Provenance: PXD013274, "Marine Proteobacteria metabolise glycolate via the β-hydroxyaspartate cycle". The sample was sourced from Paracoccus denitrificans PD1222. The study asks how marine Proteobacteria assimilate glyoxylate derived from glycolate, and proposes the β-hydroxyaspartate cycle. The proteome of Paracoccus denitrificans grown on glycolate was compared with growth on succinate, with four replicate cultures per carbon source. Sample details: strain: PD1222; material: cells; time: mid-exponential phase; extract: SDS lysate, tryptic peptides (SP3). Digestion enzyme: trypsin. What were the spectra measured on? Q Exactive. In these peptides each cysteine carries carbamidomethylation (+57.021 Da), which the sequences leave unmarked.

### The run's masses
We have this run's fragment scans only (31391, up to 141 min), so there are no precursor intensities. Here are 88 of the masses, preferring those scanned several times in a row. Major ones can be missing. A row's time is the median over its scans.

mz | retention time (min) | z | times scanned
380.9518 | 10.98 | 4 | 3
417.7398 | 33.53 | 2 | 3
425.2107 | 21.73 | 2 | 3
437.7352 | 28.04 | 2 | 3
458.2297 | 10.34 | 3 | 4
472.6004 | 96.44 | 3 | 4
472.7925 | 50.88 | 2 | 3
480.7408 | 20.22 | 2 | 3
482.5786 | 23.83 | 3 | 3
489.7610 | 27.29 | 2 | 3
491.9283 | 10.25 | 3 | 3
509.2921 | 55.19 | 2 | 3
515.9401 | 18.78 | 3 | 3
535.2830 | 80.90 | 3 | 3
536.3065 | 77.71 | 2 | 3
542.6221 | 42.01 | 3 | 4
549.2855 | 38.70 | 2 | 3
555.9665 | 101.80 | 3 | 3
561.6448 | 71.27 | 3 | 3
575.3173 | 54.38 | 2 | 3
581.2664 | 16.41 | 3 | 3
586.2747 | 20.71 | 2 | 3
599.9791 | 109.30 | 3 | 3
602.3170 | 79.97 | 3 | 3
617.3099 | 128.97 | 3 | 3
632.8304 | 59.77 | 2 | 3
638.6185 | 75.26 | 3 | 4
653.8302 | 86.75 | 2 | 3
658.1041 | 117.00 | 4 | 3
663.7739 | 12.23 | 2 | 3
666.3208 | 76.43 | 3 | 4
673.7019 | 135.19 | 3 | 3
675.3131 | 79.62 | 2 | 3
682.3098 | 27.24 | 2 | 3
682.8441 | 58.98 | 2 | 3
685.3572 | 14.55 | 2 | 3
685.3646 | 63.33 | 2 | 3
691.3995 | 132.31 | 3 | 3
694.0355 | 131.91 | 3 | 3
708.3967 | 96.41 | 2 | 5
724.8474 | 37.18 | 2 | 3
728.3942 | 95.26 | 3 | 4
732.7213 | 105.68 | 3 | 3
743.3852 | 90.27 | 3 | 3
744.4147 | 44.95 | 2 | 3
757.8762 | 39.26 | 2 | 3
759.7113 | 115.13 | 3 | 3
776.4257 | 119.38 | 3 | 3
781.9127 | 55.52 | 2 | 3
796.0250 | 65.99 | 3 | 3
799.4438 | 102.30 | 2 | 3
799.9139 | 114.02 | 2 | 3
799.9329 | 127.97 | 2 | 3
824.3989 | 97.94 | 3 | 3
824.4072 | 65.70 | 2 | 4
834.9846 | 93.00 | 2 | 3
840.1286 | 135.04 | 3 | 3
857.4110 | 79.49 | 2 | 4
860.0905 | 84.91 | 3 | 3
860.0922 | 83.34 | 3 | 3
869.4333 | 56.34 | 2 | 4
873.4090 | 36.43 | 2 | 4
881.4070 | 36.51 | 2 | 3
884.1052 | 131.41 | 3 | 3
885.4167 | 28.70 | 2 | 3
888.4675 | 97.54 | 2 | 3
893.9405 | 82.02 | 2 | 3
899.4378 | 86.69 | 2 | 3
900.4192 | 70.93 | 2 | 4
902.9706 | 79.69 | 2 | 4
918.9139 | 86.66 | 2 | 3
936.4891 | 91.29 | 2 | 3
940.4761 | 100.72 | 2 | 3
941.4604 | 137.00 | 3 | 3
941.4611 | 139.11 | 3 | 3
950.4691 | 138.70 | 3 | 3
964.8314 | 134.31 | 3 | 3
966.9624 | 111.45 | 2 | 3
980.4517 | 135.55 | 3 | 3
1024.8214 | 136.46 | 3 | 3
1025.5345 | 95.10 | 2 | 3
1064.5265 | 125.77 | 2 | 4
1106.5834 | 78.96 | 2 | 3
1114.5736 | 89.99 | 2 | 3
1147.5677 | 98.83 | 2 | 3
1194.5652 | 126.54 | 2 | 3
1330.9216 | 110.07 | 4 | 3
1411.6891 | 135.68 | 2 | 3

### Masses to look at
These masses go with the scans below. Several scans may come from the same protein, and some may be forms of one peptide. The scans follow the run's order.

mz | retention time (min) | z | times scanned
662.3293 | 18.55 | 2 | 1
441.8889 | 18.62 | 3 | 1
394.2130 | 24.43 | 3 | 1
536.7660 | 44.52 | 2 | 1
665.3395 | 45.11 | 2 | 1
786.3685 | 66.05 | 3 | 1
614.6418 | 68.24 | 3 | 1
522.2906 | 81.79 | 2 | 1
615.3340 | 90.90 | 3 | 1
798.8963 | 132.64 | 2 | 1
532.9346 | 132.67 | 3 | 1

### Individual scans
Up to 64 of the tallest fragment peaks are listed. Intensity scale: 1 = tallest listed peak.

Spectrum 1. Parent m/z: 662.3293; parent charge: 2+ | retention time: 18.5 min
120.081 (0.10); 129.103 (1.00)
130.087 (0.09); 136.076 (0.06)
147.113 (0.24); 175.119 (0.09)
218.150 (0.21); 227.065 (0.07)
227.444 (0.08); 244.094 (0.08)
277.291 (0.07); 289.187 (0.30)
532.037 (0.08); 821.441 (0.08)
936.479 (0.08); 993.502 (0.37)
Annotation:
  120.081 immonium F
  129.103 y1-H2O
  130.087 y1-NH3
  147.113 y1
  218.150 y2
  289.187 y3
  936.479 y9
  993.502 y10
Leading candidate: SDKGDFNTAVAAK
Confidence: 99%
From: Endonuclease (Pden_2088, A1B3T6)

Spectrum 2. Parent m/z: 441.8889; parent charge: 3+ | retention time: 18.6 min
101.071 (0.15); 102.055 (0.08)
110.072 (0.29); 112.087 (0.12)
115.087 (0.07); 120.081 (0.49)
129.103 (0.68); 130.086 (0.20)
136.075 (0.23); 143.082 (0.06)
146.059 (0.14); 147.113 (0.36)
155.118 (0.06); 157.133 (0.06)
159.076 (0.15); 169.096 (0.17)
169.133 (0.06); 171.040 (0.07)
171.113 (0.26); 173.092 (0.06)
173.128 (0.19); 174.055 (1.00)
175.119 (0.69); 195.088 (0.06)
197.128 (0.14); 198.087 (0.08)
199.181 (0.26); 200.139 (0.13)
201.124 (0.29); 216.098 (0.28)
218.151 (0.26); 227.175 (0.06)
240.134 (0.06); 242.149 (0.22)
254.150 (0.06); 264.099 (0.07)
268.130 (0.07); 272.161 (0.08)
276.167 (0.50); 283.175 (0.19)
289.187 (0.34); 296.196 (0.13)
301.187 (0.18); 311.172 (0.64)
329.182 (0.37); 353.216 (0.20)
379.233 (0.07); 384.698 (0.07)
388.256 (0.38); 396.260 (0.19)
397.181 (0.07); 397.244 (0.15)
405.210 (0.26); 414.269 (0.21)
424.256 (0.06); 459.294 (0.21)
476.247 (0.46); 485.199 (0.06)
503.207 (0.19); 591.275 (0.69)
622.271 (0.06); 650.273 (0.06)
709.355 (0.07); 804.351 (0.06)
Same neutral mass as scan 1, in a different charge state and at about the same time. The peaks in common include scan 1's y1, y2 and y3.
Annotation:
  120.081 immonium F
  129.103 y1-H2O
  130.086 y1-NH3
  147.113 y1
  200.139 y2-H2O
  201.124 y2-NH3
  218.151 y2
  242.149 internal-AVA
  272.161 y3-NH3
  289.187 y3
  329.182 y7-NH3++
  388.256 y4
  459.294 y5
  485.199 b5-H2O
  503.207 b5
  650.273 b6
Leading candidate: SDKGDFNTAVAAK
Confidence: 99%
From: Endonuclease (Pden_2088, A1B3T6)

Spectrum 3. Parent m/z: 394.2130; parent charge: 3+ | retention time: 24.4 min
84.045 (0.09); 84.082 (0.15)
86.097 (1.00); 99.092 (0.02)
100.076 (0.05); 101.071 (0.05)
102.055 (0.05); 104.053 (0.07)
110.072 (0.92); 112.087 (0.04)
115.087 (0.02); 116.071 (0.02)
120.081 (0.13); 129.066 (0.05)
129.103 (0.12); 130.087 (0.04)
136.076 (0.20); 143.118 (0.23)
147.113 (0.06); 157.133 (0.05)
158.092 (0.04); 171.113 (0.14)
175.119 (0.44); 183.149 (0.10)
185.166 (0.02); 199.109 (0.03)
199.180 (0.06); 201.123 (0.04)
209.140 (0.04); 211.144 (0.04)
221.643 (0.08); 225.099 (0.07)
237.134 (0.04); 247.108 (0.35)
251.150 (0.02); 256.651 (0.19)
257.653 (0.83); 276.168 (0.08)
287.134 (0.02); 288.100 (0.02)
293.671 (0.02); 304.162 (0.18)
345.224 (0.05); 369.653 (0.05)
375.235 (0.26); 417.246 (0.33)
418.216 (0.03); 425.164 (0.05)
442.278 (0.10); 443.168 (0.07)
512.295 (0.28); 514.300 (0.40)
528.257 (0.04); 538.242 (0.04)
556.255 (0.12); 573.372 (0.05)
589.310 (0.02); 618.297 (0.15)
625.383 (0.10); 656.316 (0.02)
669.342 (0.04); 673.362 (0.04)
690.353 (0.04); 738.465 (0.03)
Annotation:
  86.097 immonium L/I
  104.053 immonium M
  110.072 immonium H
  112.087 immonium R-NH3
  158.092 y1-NH3
  175.119 y1
  201.123 internal-VT
  209.140 internal-HV-CO
  225.099 b2
  237.134 internal-HV
  251.150 internal-IH
  256.651 y4++
  276.168 y2
  375.235 y3
  425.164 b4-H2O
  443.168 b4
  512.295 y4
  528.257 a5
  538.242 b5-H2O
  556.255 b5
  625.383 y5
  669.342 b6
  738.465 y6
Leading candidate: HSSMLIHVTR
Confidence: 99%
From: Endonuclease (Pden_2088, A1B3T6)

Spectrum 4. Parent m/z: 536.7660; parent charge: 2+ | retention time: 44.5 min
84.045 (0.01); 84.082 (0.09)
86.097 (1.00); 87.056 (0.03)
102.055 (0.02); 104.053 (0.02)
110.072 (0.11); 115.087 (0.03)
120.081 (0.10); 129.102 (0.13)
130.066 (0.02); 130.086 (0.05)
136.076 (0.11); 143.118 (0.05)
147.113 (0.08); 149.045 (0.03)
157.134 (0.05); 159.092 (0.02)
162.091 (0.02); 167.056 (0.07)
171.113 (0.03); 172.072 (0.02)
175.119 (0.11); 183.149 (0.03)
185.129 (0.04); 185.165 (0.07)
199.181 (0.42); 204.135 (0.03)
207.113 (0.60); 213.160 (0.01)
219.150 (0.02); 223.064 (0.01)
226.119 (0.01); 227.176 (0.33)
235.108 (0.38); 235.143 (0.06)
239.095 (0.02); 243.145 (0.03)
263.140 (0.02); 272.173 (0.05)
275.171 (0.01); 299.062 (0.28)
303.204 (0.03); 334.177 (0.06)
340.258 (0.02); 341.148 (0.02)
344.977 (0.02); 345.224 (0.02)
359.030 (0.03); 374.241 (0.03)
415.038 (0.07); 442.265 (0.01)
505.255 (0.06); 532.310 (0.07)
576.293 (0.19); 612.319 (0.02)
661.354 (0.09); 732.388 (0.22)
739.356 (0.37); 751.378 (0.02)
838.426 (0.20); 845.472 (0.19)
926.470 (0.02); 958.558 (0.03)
Annotation:
  120.081 immonium F
  136.076 immonium Y
  175.119 y1
  207.113 a2
  235.108 b2
  334.177 b3
  345.224 y3
  505.255 y4
  576.293 y5
  739.356 y6
  838.426 y7
Leading candidate: SFVYACAVR
Confidence: 99%
From: Endonuclease (Pden_2088, A1B3T6)
Likely interfering peptide: ILIAEGTAGVK/2 at m/z 536.32, with y1 147.113, b2 227.176, y3 303.204, b3 340.258, y4 374.241, y6 532.310, y7 661.354, y8 732.388, y9 845.472, y10 958.558

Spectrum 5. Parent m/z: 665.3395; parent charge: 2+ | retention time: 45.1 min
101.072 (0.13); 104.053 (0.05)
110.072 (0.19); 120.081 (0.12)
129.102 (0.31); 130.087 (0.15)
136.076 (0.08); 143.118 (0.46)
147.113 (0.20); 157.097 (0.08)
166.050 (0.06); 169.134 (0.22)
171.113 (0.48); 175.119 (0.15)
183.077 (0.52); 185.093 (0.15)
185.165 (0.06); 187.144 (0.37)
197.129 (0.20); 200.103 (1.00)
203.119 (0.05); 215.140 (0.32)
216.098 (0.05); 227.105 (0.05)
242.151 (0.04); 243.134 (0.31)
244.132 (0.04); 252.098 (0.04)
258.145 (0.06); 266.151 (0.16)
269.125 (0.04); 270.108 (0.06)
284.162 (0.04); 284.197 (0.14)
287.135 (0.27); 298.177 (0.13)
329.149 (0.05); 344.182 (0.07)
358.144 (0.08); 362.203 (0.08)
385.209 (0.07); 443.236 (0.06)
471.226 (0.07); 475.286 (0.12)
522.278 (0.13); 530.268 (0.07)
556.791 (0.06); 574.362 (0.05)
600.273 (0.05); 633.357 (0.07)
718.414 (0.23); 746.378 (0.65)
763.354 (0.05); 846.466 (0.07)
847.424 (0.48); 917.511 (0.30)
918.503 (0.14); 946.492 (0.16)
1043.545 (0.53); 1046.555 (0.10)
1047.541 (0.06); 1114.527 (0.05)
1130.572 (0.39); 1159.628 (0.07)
Annotation:
  101.072 immonium Q
  104.053 immonium M
  129.102 y1-H2O
  130.087 y1-NH3
  147.113 y1
  157.097 internal-SP-CO
  169.134 internal-PV-CO
  183.077 b2-NH3
  185.093 internal-SP
  197.129 internal-PV
  200.103 b2
  215.140 internal-IE-CO
  216.098 internal-QS
  227.105 internal-PE
  243.134 internal-IE
  258.145 y2-H2O
  266.151 internal-SPV-H2O
  269.125 b3-H2O
  270.108 b3-NH3
  284.162 internal-SPV
  287.135 b3
  298.177 internal-PVT
  358.144 internal-PEM
  385.209 internal-SPVT
  471.226 internal-PEMI
  522.278 y9++
  556.791 y10-H2O++
  600.273 internal-PEMIE
  746.378 y6
  847.424 y7
  946.492 y8
  1043.545 y9
  1130.572 y10
Leading candidate: AQSPVTPEMIEK
Confidence: 99%
From: Endonuclease (Pden_2088, A1B3T6)
Likely interfering peptide: AVLEAQGSVLTNK/2 at m/z 665.37, with b2 171.113, b3 284.197, y3 362.203, y4 475.286, y7 718.414, y8 846.466, y9 917.511, y10 1046.555, y11 1159.628

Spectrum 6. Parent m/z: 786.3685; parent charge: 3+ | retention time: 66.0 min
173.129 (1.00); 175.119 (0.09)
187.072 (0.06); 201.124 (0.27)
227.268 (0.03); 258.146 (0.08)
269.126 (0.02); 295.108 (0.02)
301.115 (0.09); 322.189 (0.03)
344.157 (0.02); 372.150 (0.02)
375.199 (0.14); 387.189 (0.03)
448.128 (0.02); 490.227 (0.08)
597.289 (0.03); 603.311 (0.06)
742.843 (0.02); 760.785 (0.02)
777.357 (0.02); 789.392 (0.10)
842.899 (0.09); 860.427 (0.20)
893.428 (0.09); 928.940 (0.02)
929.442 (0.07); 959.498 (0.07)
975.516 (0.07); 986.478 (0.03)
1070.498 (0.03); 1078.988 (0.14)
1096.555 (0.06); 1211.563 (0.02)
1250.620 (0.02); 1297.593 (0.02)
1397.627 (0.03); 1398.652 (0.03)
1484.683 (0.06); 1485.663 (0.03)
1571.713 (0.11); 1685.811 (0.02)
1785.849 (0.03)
Annotation:
  173.129 a2
  175.119 y1
  187.072 internal-GE
  201.124 b2
  258.146 b3
  301.115 internal-GEN
  372.150 internal-GENA
  375.199 y3
  387.189 b4
  490.227 y4
  597.289 y10-H2O++
  603.311 y5
  742.843 y13++
  777.357 y14-H2O++
  789.392 y6
  842.899 y15++
  860.427 y7
  893.428 y16++
  928.940 y17++
  959.498 y8
  1070.498 y20-NH3++
  1078.988 y20++
  1096.555 y9
  1484.683 y13
  1571.713 y14
  1785.849 y16
Leading candidate: TVGENATLSSGEDHVAWLDAER
Confidence: 99%
From: Endonuclease (Pden_2088, A1B3T6)

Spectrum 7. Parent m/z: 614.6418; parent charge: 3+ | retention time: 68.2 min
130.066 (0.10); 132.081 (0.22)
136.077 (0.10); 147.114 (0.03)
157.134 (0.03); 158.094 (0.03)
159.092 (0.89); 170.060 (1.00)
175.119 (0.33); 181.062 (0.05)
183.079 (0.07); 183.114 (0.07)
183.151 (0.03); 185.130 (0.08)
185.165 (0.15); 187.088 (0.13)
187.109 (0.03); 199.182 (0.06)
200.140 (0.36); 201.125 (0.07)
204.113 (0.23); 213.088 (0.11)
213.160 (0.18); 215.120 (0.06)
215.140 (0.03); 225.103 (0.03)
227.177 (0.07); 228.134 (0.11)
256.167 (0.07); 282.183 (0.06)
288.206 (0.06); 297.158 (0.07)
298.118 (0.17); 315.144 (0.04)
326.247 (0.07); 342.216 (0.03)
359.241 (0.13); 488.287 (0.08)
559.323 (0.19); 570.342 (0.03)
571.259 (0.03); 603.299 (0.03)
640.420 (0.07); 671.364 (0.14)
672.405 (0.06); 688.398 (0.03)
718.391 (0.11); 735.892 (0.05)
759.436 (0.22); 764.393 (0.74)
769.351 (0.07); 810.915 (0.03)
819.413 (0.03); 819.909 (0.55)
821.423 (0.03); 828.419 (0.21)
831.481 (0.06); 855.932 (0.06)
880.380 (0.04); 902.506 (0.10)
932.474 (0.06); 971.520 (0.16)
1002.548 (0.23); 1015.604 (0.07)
Annotation:
  157.134 internal-LA-CO
  158.094 y1-NH3
  159.092 immonium W
  175.119 y1
  183.114 internal-SL-H2O
  185.130 internal-LA
  201.125 internal-SL
  213.088 internal-PD
  288.206 y2
  298.118 b2-NH3
  315.144 b2
  342.216 y3-NH3
  359.241 y3
  488.287 y4
  559.323 y5
  671.364 y12++
  672.405 y6
  735.892 y13++
  759.436 y7
  764.393 y14++
  769.351 b14-NH3++
  819.413 y15-H2O++
  819.909 y15-NH3++
  828.419 y15++
  971.520 y9
Leading candidate: WQGEDRVPDSLAEAIR
Confidence: 99%
From: Endonuclease (Pden_2088, A1B3T6)

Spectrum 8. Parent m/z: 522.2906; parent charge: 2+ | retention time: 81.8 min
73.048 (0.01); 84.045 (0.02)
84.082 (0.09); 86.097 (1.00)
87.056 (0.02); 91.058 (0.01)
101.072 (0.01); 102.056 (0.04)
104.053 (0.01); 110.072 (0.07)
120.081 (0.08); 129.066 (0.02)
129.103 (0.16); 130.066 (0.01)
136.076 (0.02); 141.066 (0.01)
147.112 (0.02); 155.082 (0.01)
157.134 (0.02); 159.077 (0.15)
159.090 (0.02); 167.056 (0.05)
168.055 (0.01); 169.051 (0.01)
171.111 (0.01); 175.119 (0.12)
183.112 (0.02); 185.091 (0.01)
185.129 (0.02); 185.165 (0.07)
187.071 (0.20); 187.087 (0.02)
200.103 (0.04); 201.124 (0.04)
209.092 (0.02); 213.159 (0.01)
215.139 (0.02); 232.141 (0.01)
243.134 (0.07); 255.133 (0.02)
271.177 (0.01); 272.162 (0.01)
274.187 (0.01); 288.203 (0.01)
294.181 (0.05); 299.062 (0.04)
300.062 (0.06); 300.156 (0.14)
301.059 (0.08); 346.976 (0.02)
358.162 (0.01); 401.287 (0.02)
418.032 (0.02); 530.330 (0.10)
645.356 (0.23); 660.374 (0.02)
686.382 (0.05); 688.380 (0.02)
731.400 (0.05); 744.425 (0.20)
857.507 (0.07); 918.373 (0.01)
Annotation:
  84.045 immonium E-H2O
  86.097 immonium L/I
  102.056 immonium E
  157.134 internal-AL-CO
  159.077 a2
  175.119 y1
  185.129 internal-AL
  185.165 internal-LV-CO
  187.071 b2
  213.159 internal-LV
  215.139 internal-EL-CO
  243.134 internal-EL
  271.177 y2-NH3
  272.162 a3
  288.203 y2
  300.156 b3
  358.162 internal-DEL
  401.287 y3
  530.330 y4
  645.356 y5
  744.425 y6
  857.507 y7
Leading candidate: DALVDELIR
Confidence: 99%
From: Endonuclease (Pden_2088, A1B3T6)

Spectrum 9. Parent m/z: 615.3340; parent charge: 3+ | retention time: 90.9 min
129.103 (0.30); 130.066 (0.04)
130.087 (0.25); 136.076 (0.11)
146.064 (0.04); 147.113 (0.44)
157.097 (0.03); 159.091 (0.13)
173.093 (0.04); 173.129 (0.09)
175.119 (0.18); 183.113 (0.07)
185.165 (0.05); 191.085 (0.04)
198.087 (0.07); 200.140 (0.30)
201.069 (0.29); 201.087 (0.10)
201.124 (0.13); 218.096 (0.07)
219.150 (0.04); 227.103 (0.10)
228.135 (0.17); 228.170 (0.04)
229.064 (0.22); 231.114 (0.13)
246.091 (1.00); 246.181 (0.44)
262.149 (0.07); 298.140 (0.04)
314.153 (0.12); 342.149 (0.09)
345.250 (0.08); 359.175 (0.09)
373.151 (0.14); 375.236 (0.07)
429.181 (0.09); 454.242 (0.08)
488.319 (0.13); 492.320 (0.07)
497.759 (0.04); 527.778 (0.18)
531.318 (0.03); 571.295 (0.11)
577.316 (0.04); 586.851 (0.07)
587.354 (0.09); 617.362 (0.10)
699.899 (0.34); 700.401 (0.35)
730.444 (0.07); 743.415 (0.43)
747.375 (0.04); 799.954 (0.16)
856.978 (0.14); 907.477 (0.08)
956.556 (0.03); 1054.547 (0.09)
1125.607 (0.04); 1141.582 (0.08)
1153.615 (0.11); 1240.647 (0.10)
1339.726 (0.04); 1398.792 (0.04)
Annotation:
  129.103 y1-H2O
  130.087 y1-NH3
  147.113 y1
  159.091 immonium W
  173.129 y3++
  183.113 internal-IS-H2O
  200.140 internal-NI-CO
  201.124 internal-IS
  218.096 a2
  227.103 internal-PE
  228.135 internal-NI
  228.170 y2-H2O
  229.064 b2-NH3
  246.091 b2
  246.181 y2
  342.149 b3-NH3
  345.250 y3
  359.175 b3
  429.181 b4-NH3
  492.320 y4
  586.851 y9++
  587.354 y9++ iso1
  699.899 y11++
  700.401 y11++ iso1
  743.415 y12++
  799.954 y13++
  856.978 y14++
  1398.792 y11
Leading candidate: MNISPEQRPWLFVVK
Confidence: 99%
From: Endonuclease (Pden_2088, A1B3T6)

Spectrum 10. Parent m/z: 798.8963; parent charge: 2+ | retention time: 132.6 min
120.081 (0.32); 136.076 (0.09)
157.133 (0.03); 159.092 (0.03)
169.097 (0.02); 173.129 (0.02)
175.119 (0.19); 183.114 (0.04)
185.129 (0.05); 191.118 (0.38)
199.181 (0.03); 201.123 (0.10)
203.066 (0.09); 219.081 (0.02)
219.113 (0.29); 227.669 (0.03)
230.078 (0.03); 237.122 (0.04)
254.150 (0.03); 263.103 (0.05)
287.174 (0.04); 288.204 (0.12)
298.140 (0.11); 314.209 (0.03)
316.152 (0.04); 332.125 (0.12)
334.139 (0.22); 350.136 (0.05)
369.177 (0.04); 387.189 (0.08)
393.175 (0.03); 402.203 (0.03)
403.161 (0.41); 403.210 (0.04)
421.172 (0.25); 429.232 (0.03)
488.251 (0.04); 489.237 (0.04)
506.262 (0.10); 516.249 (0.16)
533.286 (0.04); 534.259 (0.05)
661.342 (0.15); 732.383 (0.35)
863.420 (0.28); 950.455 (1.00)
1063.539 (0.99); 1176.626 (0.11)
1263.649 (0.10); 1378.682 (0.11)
Annotation:
  120.081 immonium F
  173.129 internal-SI-CO
  175.119 y1
  183.114 internal-SI-H2O
  191.118 a2
  201.123 internal-SI
  203.066 internal-DS
  219.081 internal-SM
  219.113 b2
  263.103 internal-FD
  288.204 y2
  298.140 internal-DSI-H2O
  314.209 internal-SIL
  316.152 internal-DSI
  332.125 internal-FDS-H2O
  334.139 b3
  350.136 internal-FDS
  393.175 a4
  403.161 b4-H2O
  421.172 b4
  429.232 internal-DSIL
  506.262 a5
  516.249 b5-H2O
  533.286 y4
  534.259 b5
  661.342 y5
  732.383 y6
  863.420 y7
  950.455 y8
  1063.539 y9
  1176.626 y10
  1263.649 y11
  1378.682 y12
Leading candidate: AFDSILSMAQNMLR
Confidence: 99%
From: Endonuclease (Pden_2088, A1B3T6)

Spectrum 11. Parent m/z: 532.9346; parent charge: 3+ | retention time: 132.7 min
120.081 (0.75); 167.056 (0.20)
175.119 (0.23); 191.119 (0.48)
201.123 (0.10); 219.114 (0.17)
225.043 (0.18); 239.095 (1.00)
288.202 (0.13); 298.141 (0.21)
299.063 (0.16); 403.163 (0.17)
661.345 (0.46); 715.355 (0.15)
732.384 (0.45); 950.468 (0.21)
Same neutral mass as scan 10, in a different charge state and at about the same time. Shared peaks include scan 10's b2, y1, y2, y5, y6 and y8.
Annotation:
  120.081 immonium F
  175.119 y1
  191.119 a2
  201.123 internal-SI
  219.114 b2
  288.202 y2
  403.163 b4-H2O
  661.345 y5
  715.355 y6-NH3
  732.384 y6
  950.468 y8
Leading candidate: AFDSILSMAQNMLR
Confidence: 90%
From: Endonuclease (Pden_2088, A1B3T6)

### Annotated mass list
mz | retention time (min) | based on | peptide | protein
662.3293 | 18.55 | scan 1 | SDKGDFNTAVAAK | Endonuclease (A1B3T6)
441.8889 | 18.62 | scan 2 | SDKGDFNTAVAAK | Endonuclease (A1B3T6)
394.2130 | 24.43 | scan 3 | HSSMLIHVTR | Endonuclease (A1B3T6)
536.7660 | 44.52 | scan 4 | SFVYACAVR | Endonuclease (A1B3T6)
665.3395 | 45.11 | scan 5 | AQSPVTPEMIEK | Endonuclease (A1B3T6)
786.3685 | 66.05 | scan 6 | TVGENATLSSGEDHVAWLDAER | Endonuclease (A1B3T6)
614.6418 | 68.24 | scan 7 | WQGEDRVPDSLAEAIR | Endonuclease (A1B3T6)
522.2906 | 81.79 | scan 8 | DALVDELIR | Endonuclease (A1B3T6)
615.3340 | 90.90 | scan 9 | MNISPEQRPWLFVVK | Endonuclease (A1B3T6)
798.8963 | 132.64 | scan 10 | AFDSILSMAQNMLR | Endonuclease (A1B3T6)
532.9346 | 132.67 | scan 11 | AFDSILSMAQNMLR | Endonuclease (A1B3T6)

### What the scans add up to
- Scans 1, 2, 3, 4, 5, 6, 7, 8, 9, 10 and 11: 9 peptides of Endonuclease (Pden_2088, A1B3T6). These scans cover residues 8-21, 27-38, 57-65, 70-91, 227-254, 424-448 and 457-466 of its 955 residues.